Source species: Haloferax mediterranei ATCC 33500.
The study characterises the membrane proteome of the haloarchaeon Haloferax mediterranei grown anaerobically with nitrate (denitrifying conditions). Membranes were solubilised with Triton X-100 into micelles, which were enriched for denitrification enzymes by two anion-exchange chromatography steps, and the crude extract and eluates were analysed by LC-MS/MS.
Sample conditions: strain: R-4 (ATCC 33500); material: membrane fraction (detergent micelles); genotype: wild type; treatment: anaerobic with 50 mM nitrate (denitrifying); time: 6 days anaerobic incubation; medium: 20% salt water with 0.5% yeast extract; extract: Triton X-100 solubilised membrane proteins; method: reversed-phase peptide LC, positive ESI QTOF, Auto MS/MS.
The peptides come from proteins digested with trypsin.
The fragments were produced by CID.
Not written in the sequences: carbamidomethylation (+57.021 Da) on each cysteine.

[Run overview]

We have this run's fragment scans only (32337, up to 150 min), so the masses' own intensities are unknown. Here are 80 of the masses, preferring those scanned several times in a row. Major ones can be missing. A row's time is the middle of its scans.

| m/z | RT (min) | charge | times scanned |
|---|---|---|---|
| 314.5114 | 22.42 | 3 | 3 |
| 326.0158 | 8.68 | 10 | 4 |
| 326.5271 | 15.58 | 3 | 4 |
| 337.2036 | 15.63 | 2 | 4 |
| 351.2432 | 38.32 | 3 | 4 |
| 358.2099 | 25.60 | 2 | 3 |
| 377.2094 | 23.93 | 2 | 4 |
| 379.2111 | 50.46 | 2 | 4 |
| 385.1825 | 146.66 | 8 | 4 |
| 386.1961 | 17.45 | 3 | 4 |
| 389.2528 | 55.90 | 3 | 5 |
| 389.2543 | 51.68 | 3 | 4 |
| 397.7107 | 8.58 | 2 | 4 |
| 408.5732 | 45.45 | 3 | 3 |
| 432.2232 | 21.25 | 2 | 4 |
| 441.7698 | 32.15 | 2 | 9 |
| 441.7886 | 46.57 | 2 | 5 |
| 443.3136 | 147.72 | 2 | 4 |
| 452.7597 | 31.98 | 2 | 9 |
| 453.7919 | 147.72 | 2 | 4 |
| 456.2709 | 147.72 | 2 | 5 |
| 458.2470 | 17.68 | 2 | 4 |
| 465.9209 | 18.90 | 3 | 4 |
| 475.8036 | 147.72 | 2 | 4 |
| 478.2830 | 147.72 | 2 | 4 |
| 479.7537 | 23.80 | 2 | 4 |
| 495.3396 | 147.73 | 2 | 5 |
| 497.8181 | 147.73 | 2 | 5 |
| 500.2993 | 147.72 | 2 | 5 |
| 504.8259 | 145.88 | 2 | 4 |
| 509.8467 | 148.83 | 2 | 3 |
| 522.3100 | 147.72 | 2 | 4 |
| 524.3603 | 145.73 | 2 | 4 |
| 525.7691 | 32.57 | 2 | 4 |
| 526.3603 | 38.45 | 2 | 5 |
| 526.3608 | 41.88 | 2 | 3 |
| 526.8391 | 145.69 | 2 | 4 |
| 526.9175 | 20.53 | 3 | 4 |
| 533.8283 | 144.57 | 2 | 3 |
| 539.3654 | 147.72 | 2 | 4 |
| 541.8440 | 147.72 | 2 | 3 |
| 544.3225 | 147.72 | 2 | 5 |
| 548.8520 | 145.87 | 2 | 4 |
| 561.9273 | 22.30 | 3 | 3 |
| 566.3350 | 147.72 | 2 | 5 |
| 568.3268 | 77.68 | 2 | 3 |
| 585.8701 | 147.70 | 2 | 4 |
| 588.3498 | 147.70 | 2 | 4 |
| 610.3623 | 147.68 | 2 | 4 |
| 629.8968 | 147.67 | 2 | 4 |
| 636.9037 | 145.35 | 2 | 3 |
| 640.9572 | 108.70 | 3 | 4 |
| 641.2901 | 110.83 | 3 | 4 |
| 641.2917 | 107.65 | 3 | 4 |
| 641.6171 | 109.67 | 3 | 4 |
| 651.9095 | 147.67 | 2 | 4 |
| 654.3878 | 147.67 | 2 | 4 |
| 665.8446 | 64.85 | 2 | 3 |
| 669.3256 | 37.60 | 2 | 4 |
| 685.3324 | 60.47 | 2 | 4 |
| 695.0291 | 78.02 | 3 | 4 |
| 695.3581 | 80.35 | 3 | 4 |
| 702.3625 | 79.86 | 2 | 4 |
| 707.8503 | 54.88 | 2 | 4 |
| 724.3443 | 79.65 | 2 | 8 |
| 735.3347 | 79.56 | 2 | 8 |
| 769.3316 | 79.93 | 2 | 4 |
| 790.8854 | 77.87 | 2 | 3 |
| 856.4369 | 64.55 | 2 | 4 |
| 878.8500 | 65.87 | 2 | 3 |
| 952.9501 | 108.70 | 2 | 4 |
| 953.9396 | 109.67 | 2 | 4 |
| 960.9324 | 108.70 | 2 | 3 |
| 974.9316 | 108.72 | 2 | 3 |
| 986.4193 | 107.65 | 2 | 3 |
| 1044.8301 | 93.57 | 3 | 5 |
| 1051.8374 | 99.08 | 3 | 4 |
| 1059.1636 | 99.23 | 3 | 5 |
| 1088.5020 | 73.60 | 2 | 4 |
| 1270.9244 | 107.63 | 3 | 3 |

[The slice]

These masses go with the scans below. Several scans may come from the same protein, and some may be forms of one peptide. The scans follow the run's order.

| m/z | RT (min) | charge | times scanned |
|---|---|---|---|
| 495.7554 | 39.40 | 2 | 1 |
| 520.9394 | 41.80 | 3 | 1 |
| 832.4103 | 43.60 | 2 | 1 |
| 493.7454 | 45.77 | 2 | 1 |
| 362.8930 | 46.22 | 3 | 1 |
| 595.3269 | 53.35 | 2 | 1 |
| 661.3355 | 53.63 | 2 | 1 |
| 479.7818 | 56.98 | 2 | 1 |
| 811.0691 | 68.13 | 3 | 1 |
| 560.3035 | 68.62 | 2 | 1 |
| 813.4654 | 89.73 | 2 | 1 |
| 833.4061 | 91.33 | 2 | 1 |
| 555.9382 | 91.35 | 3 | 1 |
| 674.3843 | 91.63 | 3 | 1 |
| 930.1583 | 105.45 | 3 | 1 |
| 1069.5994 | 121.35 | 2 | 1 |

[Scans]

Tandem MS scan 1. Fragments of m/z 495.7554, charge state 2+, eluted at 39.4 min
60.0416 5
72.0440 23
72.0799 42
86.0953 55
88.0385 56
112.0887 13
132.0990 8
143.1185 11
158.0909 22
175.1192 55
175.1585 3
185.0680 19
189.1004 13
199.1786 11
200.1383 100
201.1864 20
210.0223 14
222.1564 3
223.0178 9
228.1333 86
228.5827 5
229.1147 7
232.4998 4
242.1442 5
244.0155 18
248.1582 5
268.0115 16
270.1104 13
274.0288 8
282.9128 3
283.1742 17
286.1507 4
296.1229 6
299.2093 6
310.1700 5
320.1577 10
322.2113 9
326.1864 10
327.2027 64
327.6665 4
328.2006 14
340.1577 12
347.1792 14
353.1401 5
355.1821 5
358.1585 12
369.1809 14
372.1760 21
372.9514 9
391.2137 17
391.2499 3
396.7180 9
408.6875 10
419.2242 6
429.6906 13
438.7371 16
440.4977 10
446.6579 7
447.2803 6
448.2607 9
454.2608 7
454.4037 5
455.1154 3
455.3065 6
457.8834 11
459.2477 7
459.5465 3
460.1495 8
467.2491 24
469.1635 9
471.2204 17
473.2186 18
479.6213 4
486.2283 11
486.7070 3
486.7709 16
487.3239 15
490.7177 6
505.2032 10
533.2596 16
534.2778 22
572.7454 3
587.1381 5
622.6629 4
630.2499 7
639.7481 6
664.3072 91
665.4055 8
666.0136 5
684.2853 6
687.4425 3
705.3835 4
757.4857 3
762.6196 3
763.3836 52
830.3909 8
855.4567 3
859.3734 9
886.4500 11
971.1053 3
Fragment annotation:
ion	m/z
a2	200.1383
y6	664.3072
b2	228.1333
b3	327.2027
immonium D	88.0385
immonium L/I	86.0953
y1	175.1192
y7	763.3836
immonium V	72.0799
y1-NH3	158.0909
y5	533.2596
y8 2+	438.7371
a3	299.2093
b3-NH3	310.1700
Rank 1: NLVMGSVDR, fairly high, 95%
Protein: Peptide chain release factor subunit 1 (erf1, I3R1D6)

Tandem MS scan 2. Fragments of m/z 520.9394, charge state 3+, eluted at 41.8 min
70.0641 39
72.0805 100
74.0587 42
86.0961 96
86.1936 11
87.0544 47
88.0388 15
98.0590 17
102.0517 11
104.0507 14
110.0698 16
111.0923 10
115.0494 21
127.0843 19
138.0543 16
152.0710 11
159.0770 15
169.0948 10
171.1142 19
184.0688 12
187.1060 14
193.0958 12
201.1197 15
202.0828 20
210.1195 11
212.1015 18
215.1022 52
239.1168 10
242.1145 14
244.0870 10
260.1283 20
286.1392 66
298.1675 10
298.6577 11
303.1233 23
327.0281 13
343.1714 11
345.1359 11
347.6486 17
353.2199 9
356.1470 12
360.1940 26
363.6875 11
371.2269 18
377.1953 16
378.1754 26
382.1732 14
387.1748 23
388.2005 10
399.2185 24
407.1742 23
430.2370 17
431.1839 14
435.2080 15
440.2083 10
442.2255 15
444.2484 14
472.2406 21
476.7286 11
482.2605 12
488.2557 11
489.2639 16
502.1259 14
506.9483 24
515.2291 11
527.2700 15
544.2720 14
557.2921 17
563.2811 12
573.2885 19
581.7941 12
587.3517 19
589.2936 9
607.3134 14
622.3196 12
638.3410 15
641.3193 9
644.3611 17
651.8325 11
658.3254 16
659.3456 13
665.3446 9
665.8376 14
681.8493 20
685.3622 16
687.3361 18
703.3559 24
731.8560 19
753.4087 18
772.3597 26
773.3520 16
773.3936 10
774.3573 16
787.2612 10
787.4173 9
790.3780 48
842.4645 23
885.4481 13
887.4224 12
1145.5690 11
Fragment annotation:
ion	m/z
immonium V	72.0805
immonium L/I	86.0961
b3	286.1392
b2	215.1022
y7	790.3780
immonium N	87.0544
immonium T	74.0587
y7-H2O	772.3597
y3	360.1940
y6	703.3559
b4	399.2185
y7-NH3 2+	387.1748
a4	371.2269
b8-H2O	753.4087
b6	557.2921
y7-NH3	773.3520
y12 2+	638.3410
immonium D	88.0388
y10-H2O 2+	544.2720
a2	187.1060
y8-H2O	885.4481
y11 2+	581.7941
y4	488.2557
y3-NH3	343.1714
y13-NH3 2+	665.3446
Rank 1: VDAIGTTLSNTQANR, high, 99%
Protein: ABC transporter substrate-binding protein (oppA, I3R5P9)

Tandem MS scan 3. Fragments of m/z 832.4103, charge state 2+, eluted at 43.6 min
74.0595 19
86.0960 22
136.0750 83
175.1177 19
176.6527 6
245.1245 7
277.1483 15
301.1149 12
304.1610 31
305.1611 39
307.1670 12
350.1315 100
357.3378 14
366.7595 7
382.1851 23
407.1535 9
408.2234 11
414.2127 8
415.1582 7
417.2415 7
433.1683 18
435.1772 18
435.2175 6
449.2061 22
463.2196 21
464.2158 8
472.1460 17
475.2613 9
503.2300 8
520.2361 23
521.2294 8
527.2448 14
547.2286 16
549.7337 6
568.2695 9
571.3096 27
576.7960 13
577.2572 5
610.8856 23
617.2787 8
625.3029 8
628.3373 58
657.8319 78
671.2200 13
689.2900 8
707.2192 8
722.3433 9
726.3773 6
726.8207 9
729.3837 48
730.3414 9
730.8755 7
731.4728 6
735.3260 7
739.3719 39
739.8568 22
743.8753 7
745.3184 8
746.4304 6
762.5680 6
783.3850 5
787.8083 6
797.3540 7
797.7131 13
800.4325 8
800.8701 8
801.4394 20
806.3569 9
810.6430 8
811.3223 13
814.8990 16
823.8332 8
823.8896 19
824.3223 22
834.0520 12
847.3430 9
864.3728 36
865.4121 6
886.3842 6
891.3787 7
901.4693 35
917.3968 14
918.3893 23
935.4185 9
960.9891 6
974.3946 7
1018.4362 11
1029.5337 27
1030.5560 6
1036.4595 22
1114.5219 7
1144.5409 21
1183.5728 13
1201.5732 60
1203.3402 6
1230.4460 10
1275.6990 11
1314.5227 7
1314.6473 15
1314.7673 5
Fragment annotation:
ion	m/z
b3	350.1315
immonium Y	136.0750
y13 2+	657.8319
y12	1201.5732
y6	628.3373
y7	729.3837
y14 2+	739.3719
b8	864.3728
y9	901.4693
y2	304.1610
y5	571.3096
y10	1029.5337
b9-NH3	918.3893
b5	520.2361
immonium L/I	86.0960
b10	1036.4595
y11	1144.5409
b4	463.2196
immonium T	74.0595
p-NH3 2+	823.8896
y1	175.1177
y13	1314.6473
b9-H2O	917.3968
y12-H2O	1183.5728
internal-GDQ	301.1149
b10-H2O	1018.4362
b9	935.4185
b8-NH3	847.3430
y8	800.4325
b7-H2O	745.3184
y3	417.2415
a4	435.2175
y8-NH3	783.3850
Rank 1: GEYLGDQTATGPGIER, fairly high, 90%
Protein: ABC transporter substrate-binding protein (oppA, I3R5P9)

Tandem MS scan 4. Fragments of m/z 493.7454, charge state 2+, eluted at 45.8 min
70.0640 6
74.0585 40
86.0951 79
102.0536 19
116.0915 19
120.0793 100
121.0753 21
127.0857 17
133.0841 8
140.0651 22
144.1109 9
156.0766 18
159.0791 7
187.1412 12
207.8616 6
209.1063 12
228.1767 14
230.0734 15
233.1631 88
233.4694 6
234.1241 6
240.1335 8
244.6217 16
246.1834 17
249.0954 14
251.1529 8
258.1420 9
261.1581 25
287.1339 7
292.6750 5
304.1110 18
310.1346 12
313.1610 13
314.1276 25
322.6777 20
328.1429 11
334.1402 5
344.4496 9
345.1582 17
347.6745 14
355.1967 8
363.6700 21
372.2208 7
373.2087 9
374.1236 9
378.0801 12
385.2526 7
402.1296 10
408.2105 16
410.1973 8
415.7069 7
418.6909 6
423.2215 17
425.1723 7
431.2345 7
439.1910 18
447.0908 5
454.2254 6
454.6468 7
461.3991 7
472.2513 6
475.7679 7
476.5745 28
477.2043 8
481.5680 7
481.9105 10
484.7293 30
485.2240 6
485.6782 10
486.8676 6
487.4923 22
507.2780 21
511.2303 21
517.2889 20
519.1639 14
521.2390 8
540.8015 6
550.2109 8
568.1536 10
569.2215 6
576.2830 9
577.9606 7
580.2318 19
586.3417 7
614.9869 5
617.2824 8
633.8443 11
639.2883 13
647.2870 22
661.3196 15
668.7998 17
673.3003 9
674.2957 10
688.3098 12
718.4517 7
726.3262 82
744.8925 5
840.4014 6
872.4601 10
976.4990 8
Fragment annotation:
ion	m/z
immonium F	120.0793
a2	233.1631
y6	726.3262
immonium L/I	86.0951
immonium T	74.0585
b2	261.1581
y6 2+	363.6700
immonium E	102.0536
internal-STD	304.1110
y3	423.2215
y5	639.2883
y2-H2O	258.1420
p-NH3 2+	485.2240
Rank 1: FISTDFEK, medium, 75%
Protein: Peptide chain release factor subunit 1 (erf1, I3R1D6), if the peptide is right

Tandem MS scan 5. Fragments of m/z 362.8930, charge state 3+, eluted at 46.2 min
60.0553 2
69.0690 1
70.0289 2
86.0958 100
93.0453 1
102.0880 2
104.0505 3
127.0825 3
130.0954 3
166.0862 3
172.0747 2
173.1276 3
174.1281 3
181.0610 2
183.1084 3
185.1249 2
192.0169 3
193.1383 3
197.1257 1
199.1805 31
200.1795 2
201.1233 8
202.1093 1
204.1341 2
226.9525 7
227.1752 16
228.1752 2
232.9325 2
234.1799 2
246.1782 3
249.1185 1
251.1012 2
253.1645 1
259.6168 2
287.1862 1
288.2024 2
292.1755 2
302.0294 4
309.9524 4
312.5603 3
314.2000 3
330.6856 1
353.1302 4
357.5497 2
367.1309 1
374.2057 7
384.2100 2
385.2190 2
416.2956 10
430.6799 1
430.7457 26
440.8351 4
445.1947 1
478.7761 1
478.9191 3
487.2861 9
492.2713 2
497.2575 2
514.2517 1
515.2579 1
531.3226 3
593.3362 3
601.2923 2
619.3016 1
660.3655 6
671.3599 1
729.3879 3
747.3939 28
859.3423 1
Fragment annotation:
ion	m/z
immonium L/I	86.0958
a2	199.1805
y6	747.3939
y7 2+	430.7457
b2	227.1752
y3	416.2956
y8 2+	487.2861
internal-IS	201.1233
y6 2+	374.2057
y5	660.3655
internal-IS-CO	173.1276
y4	531.3226
y6-H2O	729.3879
internal-DLR	385.2190
y5 2+	330.6856
b6	671.3599
internal-ISED	445.1947
y8-NH3 2+	478.7761
Rank 1: LLISEDLRK, fairly high, 90%
Protein: Peptide chain release factor subunit 1 (erf1, I3R1D6)

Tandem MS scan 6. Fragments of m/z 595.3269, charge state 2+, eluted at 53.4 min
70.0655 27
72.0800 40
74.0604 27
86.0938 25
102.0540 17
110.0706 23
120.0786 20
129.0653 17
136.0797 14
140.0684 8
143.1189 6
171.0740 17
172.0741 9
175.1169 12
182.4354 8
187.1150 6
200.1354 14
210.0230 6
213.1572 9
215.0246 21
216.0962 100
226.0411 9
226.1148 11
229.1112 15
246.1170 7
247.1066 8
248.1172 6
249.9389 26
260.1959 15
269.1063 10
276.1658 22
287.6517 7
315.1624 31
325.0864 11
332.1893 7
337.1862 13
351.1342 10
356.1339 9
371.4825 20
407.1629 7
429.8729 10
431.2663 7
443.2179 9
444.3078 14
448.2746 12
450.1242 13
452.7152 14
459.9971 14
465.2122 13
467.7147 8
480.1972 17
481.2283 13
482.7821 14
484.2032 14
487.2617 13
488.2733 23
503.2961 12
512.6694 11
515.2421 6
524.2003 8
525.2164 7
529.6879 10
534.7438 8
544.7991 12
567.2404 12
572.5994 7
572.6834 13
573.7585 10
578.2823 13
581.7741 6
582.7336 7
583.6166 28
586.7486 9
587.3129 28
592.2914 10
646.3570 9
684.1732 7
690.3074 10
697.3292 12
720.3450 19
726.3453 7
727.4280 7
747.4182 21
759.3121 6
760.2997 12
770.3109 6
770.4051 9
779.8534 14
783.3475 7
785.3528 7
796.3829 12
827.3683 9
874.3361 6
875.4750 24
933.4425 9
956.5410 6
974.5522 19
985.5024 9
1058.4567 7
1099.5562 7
Fragment annotation:
ion	m/z
b2	216.0962
immonium V	72.0800
b3	315.1624
a1	74.0604
immonium L/I	86.0938
y8	875.4750
y7	747.4182
y9	974.5522
y2	260.1959
y10 2+	544.7991
y4	448.2746
b4	443.2179
y9-H2O	956.5410
Rank 1: TNVQDALTSIK, high, 99%
Protein: Peptide chain release factor subunit 1 (erf1, I3R1D6)

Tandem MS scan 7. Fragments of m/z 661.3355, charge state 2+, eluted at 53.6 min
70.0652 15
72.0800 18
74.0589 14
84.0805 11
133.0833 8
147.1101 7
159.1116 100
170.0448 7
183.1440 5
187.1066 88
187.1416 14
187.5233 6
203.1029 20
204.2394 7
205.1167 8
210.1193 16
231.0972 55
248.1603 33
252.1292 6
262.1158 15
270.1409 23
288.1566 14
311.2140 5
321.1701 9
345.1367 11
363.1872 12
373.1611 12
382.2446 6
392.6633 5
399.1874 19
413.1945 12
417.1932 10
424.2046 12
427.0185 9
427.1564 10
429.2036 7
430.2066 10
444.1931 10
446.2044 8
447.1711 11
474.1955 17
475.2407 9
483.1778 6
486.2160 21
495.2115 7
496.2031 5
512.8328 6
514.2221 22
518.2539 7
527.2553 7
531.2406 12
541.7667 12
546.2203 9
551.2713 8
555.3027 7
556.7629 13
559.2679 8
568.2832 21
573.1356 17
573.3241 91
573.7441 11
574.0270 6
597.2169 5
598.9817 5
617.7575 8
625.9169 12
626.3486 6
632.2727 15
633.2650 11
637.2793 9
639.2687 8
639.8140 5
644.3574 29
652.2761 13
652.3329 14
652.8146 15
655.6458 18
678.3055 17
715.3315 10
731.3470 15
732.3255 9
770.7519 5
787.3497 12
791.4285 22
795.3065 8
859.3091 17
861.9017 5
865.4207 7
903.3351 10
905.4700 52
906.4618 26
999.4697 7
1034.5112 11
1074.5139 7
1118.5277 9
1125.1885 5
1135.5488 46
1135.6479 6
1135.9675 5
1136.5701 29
Fragment annotation:
ion	m/z
a2	159.1116
y5	573.3241
b2	187.1066
internal-TE	231.0972
y8	905.4700
y10	1135.5488
y2	248.1603
y6	644.3574
b3-H2O	270.1409
y7	791.4285
b5-NH3	514.2221
y10 2+	568.2832
internal-TE-CO	203.1029
b4-H2O	399.1874
immonium V	72.0800
b6	678.3055
p-NH3 2+	652.8146
internal-NF	262.1158
immonium P	70.0652
b3	288.1566
immonium T	74.0589
p-H2O 2+	652.3329
y3	363.1872
b5	531.2406
immonium K-NH3	84.0805
y9	1034.5112
internal-TEN	345.1367
internal-NFAP	430.2066
b4	417.1932
b7-NH3	732.3255
y10-NH3	1118.5277
y5-H2O	555.3027
y1	147.1101
b10	1074.5139
y6-H2O	626.3486
Rank 1: SVTENFAPLDTK, high, 99%
Protein: ABC transporter substrate-binding protein (oppA, I3R5P9)

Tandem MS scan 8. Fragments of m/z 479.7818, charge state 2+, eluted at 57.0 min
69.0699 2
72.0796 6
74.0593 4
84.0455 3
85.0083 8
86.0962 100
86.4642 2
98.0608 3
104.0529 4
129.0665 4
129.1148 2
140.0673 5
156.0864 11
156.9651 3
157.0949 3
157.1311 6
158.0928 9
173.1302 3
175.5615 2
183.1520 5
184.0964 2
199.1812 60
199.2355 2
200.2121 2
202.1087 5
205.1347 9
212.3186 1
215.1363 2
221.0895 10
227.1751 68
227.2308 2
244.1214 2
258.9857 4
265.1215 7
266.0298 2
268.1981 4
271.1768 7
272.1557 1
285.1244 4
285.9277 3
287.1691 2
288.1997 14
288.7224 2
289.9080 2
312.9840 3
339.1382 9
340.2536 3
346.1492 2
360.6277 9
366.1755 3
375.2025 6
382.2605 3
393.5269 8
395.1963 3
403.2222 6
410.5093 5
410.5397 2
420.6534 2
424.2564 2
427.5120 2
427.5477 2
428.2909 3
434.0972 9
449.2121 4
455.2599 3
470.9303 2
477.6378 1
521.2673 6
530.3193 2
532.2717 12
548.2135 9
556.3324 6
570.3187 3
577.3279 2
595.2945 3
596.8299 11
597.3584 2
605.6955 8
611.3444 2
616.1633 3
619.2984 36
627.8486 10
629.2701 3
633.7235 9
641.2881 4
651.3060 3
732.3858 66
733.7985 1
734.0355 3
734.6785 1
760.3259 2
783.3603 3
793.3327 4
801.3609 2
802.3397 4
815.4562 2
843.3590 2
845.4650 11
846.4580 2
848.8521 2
Relative to scan 5, the neutral mass is about 128.11 Da lighter. Shared peaks include that scan's b2. Shifted by that mass: scan 5's y4 to 403.2222 (y3 here), y6 to 619.2984 (y5 here).
Fragment annotation:
ion	m/z
immonium L/I	86.0962
b2	227.1751
y6	732.3858
a2	199.1812
y5	619.2984
y2	288.1997
y4	532.2717
y7	845.4650
y1-NH3	158.0928
y2-NH3	271.1768
y3	403.2222
b5	556.3324
b3	340.2536
Rank 1: LLISEDLR, high, 99%
Protein: Peptide chain release factor subunit 1 (erf1, I3R1D6)

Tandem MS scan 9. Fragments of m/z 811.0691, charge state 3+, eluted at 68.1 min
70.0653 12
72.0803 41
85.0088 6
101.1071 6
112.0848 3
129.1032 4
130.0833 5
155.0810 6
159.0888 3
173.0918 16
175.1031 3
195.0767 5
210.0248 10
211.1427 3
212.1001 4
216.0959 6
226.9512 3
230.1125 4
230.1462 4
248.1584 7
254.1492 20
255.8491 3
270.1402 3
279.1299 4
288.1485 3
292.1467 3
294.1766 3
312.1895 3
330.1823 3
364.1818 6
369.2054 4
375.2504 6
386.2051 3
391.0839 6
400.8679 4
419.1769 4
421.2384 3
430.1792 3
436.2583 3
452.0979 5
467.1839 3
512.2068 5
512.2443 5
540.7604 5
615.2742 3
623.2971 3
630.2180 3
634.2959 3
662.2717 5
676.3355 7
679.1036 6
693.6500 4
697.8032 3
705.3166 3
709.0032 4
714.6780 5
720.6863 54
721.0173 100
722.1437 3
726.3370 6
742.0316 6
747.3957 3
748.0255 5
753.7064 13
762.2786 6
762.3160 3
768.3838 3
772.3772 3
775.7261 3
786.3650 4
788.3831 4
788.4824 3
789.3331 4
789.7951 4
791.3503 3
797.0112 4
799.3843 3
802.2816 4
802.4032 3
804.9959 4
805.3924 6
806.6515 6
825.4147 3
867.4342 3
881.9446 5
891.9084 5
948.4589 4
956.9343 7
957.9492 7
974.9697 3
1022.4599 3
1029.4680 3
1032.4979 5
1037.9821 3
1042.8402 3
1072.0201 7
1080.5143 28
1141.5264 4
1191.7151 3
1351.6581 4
Fragment annotation:
ion	m/z
immonium V	72.0803
b11	1080.5143
b3-H2O	254.1492
b2	173.0918
y20 3+	753.7064
immonium P	70.0653
y2	248.1584
y19-NH3 2+	1072.0201
y11 2+	676.3355
p-NH3 3+	805.3924
immonium K	101.1071
y6	726.3370
b2-H2O	155.0810
internal-PNGEN	512.2068
y15 2+	881.9446
y2-H2O	230.1462
y9	1141.5264
y1-H2O	129.1032
y11	1351.6581
internal-PIT	312.1895
y17 2+	974.9697
y8-H2O	1022.4599
immonium W	159.0888
Rank 1: ATVPNGENPISPITQWHEPDTK, fairly high, 90%
Protein: ABC transporter substrate-binding protein (oppA, I3R5P9)

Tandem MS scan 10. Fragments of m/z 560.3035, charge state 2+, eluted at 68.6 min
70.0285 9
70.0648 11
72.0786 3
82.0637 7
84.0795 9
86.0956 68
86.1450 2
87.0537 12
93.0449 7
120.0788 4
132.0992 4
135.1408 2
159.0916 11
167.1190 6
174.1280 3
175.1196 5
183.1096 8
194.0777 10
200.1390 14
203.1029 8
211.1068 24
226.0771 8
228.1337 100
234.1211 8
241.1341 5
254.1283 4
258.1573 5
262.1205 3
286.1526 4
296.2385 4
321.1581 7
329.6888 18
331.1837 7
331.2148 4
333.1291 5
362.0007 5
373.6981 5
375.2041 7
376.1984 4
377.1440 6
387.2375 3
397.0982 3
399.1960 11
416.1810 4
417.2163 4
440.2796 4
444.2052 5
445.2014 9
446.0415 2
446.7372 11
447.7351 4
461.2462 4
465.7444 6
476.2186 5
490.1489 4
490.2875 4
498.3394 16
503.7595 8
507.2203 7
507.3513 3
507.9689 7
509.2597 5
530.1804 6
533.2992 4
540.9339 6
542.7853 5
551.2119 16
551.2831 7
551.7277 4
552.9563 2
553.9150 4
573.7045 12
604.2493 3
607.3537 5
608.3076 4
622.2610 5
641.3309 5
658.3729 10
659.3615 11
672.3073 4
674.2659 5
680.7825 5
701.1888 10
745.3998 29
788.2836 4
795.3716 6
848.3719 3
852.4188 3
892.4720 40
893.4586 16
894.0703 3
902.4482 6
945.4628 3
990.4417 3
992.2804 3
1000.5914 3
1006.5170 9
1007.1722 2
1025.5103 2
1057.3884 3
Fragment annotation:
ion	m/z
b2	228.1337
immonium L/I	86.0956
y7	892.4720
y6	745.3998
b2-NH3	211.1068
y5 2+	329.6888
y4	498.3394
a2	200.1390
immonium N	87.0537
y7 2+	446.7372
immonium P	70.0648
y5	658.3729
y8	1006.5170
b4-NH3	445.2014
y8 2+	503.7595
b3	375.2041
b5	622.2610
y1	175.1196
immonium F	120.0788
internal-NF	262.1205
b5-H2O	604.2493
Rank 1: LNFSCPLIR, high, 99%
Protein: ABC transporter substrate-binding protein (oppA, I3R5P9)

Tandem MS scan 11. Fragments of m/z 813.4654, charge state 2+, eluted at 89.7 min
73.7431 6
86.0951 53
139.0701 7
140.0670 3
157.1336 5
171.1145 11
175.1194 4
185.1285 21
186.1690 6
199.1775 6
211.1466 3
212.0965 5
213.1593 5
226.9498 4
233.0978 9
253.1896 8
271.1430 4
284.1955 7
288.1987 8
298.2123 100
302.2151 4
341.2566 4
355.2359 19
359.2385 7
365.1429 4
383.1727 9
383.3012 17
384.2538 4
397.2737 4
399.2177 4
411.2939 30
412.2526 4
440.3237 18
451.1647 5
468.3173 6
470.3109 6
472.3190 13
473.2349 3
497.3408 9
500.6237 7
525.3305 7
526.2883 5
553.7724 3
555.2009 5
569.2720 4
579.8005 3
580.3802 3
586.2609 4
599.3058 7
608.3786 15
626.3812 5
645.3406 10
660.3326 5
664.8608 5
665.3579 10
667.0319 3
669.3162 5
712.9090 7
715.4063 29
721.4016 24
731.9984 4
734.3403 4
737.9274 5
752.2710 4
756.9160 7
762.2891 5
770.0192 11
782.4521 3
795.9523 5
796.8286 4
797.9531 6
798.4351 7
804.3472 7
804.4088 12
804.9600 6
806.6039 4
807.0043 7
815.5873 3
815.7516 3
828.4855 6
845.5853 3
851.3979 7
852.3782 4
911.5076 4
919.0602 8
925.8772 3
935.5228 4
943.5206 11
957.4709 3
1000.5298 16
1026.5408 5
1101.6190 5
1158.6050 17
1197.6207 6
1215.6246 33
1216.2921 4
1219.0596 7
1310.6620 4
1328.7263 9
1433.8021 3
Fragment annotation:
ion	m/z
b3	298.2123
immonium L/I	86.0951
y13	1215.6246
b4	411.2939
y7	715.4063
y15 2+	721.4016
b2	185.1285
a5	440.3237
a4	383.3012
y12	1158.6050
y10	1000.5298
b7-H2O	608.3786
y4	472.3190
y9	943.5206
y14	1328.7263
a6	497.3408
y2	288.1987
y3	359.2385
b9	798.4351
b6	525.3305
internal-LLG	284.1955
y13-H2O 2+	599.3058
y16 2+	756.9160
p-NH3 2+	804.9600
y13-H2O	1197.6207
y8	828.4855
b5	468.3173
y14 2+	664.8608
b7	626.3812
a2	157.1336
y1	175.1194
b10	911.5076
y12 2+	579.8005
b16-H2O	1433.8021
Rank 1: IALLGGTGDIGEGLALR, high, 99%
Protein: F420-dependent NADP reductase (npdG, I3R1M5)

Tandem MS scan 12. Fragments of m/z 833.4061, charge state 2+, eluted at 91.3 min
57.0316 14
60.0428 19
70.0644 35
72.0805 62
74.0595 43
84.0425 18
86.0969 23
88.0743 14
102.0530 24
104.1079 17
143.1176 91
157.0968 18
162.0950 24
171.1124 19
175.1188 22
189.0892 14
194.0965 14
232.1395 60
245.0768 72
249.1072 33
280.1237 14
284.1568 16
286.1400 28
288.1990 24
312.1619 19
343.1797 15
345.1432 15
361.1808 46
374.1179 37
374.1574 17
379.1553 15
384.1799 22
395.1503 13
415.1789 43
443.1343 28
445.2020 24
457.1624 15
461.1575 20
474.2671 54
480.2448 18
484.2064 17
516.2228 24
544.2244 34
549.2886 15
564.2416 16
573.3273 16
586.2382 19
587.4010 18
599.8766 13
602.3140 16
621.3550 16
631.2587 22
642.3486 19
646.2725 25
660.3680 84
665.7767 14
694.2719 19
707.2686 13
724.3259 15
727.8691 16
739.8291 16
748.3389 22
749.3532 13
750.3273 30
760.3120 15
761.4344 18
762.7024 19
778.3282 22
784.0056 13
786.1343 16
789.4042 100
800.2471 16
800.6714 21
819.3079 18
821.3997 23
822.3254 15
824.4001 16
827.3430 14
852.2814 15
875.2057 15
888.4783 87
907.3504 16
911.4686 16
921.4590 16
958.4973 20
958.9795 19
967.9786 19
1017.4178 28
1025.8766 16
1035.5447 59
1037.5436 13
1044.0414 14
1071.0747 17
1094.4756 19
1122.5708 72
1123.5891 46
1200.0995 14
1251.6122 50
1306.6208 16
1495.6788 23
Fragment annotation:
ion	m/z
y7	789.4042
a2	143.1176
y8	888.4783
y6	660.3680
internal-DE	245.0768
y10	1122.5708
immonium V	72.0805
y2	232.1395
y9	1035.5447
y4	474.2671
y11	1251.6122
y3	361.1808
b4	415.1789
internal-DEE	374.1179
b5	544.2244
a7	750.3273
b3	286.1400
immonium L/I	86.0969
y13	1495.6788
y1	175.1188
y13 2+	748.3389
b6	631.2587
b7	778.3282
y6-H2O	642.3486
b2	171.1124
p-H2O 2+	824.4001
y13-NH3 2+	739.8291
y5	573.3273
b7-H2O	760.3120
Rank 1: AVDEESFVESVLEGR, high, 99%
Protein: ABC transporter substrate-binding protein (oppA, I3R5P9)

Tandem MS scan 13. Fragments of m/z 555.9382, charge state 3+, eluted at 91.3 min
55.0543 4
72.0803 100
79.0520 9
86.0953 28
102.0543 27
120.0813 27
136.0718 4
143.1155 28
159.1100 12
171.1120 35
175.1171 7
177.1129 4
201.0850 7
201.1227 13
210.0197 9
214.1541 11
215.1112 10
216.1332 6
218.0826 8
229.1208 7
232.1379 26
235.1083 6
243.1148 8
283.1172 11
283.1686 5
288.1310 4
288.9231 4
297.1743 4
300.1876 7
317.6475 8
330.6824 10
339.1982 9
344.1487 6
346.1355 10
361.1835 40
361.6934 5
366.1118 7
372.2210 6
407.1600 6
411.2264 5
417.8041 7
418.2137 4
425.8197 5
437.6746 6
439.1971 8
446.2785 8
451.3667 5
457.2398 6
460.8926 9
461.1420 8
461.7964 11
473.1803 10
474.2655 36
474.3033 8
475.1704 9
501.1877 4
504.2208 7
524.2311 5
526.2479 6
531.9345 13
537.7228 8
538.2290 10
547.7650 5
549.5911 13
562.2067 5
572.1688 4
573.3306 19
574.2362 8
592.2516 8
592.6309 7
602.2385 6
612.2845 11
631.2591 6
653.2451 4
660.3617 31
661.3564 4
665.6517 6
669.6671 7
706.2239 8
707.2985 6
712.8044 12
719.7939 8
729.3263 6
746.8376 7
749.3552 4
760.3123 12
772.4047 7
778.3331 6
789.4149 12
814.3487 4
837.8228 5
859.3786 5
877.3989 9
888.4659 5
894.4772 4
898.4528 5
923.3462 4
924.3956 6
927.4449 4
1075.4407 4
The same neutral mass as scan 12, at another charge and at about the same time. The peaks in common include that scan's y1, y2, y3, y4, y5, y6, y7 and y8.
Fragment annotation:
ion	m/z
immonium V	72.0803
y3	361.1835
y4	474.2655
b2	171.1120
y6	660.3617
immonium L/I	86.0953
a2	143.1155
immonium F	120.0813
immonium E	102.0543
y2	232.1379
y5	573.3306
b7-H2O	760.3123
y7	789.4149
y6 2+	330.6824
y2-NH3	215.1112
y12 3+	460.8926
b8	877.3989
internal-SVL	300.1876
y4-NH3 2+	229.1208
y1	175.1171
internal-SF	235.1083
b6	631.2591
y4-NH3	457.2398
b7	778.3331
b8-H2O	859.3786
y8	888.4659
b10-H2O	1075.4407
Rank 1: AVDEESFVESVLEGR, high, 99%
Protein: ABC transporter substrate-binding protein (oppA, I3R5P9)

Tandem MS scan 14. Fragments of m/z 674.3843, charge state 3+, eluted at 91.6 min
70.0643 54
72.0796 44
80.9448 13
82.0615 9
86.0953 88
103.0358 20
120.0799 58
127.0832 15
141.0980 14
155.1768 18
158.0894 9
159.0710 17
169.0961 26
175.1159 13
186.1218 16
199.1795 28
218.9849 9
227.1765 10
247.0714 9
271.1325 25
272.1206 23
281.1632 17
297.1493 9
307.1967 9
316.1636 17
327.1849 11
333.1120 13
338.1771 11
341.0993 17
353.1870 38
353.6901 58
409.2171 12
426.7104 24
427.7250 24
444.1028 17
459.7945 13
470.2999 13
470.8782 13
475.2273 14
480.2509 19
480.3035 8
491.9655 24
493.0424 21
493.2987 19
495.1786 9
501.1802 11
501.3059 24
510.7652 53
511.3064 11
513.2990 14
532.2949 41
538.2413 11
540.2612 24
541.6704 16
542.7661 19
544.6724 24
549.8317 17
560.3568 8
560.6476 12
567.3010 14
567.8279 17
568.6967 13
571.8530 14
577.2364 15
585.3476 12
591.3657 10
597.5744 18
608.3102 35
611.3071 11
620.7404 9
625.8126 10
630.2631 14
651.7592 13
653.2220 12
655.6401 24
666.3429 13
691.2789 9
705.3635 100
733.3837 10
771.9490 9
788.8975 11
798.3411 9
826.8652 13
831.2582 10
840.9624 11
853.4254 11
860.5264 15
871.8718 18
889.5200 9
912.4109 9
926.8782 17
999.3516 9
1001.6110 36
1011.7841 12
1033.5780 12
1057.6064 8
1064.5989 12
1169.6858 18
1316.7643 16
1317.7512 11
Fragment annotation:
ion	m/z
y7	705.3635
immonium L/I	86.0953
immonium F	120.0799
immonium P	70.0643
y10 2+	510.7652
y7 2+	353.1870
b9	1001.6110
y6	608.3102
a2	199.1795
y8 2+	426.7104
b9 2+	501.3059
y4	480.2509
b11	1169.6858
b10 2+	549.8317
internal-PAF	316.1636
b12	1316.7643
y11 2+	567.3010
y1	175.1159
y3	409.2171
b11 2+	585.3476
y2	338.1771
y16 2+	840.9624
b5	591.3657
b2	227.1765
y1-NH3	158.0894
Rank 1: IINIHPSLLPAFPGAAAYR, high, 99%
Protein: Formyltetrahydrofolate deformylase (purU, I3R6S7)

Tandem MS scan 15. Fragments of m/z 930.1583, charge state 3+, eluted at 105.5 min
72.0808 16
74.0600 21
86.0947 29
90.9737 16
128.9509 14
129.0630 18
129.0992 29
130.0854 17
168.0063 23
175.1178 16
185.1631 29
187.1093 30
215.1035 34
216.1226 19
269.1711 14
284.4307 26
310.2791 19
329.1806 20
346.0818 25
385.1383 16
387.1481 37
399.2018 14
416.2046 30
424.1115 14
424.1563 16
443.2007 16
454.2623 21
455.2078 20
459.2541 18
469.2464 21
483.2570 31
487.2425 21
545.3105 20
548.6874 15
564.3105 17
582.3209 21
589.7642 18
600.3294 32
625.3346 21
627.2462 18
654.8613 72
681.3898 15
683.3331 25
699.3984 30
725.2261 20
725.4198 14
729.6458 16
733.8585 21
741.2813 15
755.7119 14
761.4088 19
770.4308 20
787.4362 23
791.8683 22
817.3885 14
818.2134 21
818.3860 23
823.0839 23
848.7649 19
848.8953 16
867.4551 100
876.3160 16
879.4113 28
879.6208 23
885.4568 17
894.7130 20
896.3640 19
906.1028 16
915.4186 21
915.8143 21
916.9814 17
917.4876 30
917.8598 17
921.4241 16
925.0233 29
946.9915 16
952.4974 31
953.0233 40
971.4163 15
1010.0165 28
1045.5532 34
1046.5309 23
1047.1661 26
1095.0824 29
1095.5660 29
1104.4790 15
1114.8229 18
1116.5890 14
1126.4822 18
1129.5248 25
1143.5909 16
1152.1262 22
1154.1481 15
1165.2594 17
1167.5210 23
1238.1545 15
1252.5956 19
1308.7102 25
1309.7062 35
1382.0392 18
Fragment annotation:
ion	m/z
y17 2+	867.4551
y13 2+	654.8613
y13 13C	1309.7062
y21 2+	1045.5532
b7	600.3294
y19 2+	952.4974
y18 2+ 13C	917.4876
b8	699.3984
b5	416.2046
immonium L/I	86.0947
y11-NH3	1095.5660
y22 2+	1095.0824
y20 2+	1010.0165
y13	1308.7102
b6	487.2425
immonium T	74.0600
b6-H2O	469.2464
b7-H2O	582.3209
b9	770.4308
y15 2+	761.4088
b2	129.0630
a6	459.2541
b10	885.4568
y18 2+	916.9814
immonium V	72.0808
y1	175.1178
b8-H2O	681.3898
Rank 1: AGSVTALVADAVPDNVPVVGAFHNLAAGR, fairly high, 90%
Protein: F420-dependent NADP reductase (npdG, I3R1M5)

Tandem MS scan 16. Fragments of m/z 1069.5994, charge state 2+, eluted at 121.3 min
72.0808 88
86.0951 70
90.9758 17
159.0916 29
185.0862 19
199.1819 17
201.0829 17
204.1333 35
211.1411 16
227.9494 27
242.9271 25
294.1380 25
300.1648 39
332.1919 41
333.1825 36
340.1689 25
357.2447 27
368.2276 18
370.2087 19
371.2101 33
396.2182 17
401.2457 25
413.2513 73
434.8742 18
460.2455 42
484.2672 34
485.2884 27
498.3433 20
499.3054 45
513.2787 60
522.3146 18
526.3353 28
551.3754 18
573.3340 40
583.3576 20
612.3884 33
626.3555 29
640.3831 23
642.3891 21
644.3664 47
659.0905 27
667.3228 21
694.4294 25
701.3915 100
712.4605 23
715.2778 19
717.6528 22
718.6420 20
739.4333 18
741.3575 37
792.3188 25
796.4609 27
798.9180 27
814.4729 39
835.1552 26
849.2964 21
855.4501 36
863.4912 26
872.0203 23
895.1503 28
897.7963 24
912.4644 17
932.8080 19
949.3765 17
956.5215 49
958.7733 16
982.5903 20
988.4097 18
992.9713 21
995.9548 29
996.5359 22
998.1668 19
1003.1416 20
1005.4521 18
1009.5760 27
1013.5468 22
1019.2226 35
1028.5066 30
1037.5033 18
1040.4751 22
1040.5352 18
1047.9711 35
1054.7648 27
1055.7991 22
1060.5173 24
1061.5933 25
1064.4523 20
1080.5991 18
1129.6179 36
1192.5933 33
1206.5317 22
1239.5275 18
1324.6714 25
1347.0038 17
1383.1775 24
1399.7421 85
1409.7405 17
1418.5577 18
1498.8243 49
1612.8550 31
Fragment annotation:
ion	m/z
y7	701.3915
immonium V	72.0808
y14	1399.7421
b3	413.2513
immonium L/I	86.0951
internal-WINV	513.2787
y15	1498.8243
y18 2+	956.5215
y6	644.3664
y4	460.2455
y3	332.1919
y5	573.3340
y8	814.4729
y11	1129.6179
y2	204.1333
y16	1612.8550
immonium W	159.0916
b4	526.3353
b7	796.4609
b9	1009.5760
b5	640.3831
a4	498.3433
internal-LQQ	370.2087
b6	739.4333
a2	199.1819
Rank 1: IIWINVGNVDSLIGALQQGK, high, 99%
Protein: ABC transporter substrate-binding protein (oppA, I3R5P9)

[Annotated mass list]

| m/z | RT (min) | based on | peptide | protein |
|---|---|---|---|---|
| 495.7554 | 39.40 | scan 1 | NLVMGSVDR | erf1 |
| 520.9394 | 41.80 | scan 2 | VDAIGTTLSNTQANR | oppA |
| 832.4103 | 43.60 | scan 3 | GEYLGDQTATGPGIER | oppA |
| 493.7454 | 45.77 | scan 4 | FISTDFEK (uncertain) | erf1, if the peptide is right |
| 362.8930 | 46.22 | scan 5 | LLISEDLRK | erf1 |
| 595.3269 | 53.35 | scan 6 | TNVQDALTSIK | erf1 |
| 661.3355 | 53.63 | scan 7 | SVTENFAPLDTK | oppA |
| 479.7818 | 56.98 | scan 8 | LLISEDLR | erf1 |
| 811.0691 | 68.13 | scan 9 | ATVPNGENPISPITQWHEPDTK | oppA |
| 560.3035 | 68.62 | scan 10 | LNFSCPLIR | oppA |
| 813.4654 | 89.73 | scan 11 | IALLGGTGDIGEGLALR | npdG |
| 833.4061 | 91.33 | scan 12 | AVDEESFVESVLEGR | oppA |
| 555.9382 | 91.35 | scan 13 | AVDEESFVESVLEGR | oppA |
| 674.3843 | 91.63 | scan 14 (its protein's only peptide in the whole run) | IINIHPSLLPAFPGAAAYR | purU (rests on one peptide) |
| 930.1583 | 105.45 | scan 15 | AGSVTALVADAVPDNVPVVGAFHNLAAGR | npdG |
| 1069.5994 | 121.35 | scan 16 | IIWINVGNVDSLIGALQQGK | oppA |

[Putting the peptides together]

- Scans 1, 5, 6 and 8: 4 peptides of Peptide chain release factor subunit 1 (erf1, I3R1D6). These scans cover residues 69-79 and 311-328 of its 414 residues. Scan 4 may belong here too.
- Scans 2, 3, 7, 9, 10, 12, 13 and 16: 7 peptides of ABC transporter substrate-binding protein (oppA, I3R5P9). These scans cover residues 462-512, 522-542 and 553-589 of its 648 residues.
- Scans 11 and 15: 2 peptides of F420-dependent NADP reductase (npdG, I3R1M5). These scans cover residues 3-19 and 120-148 of its 222 residues.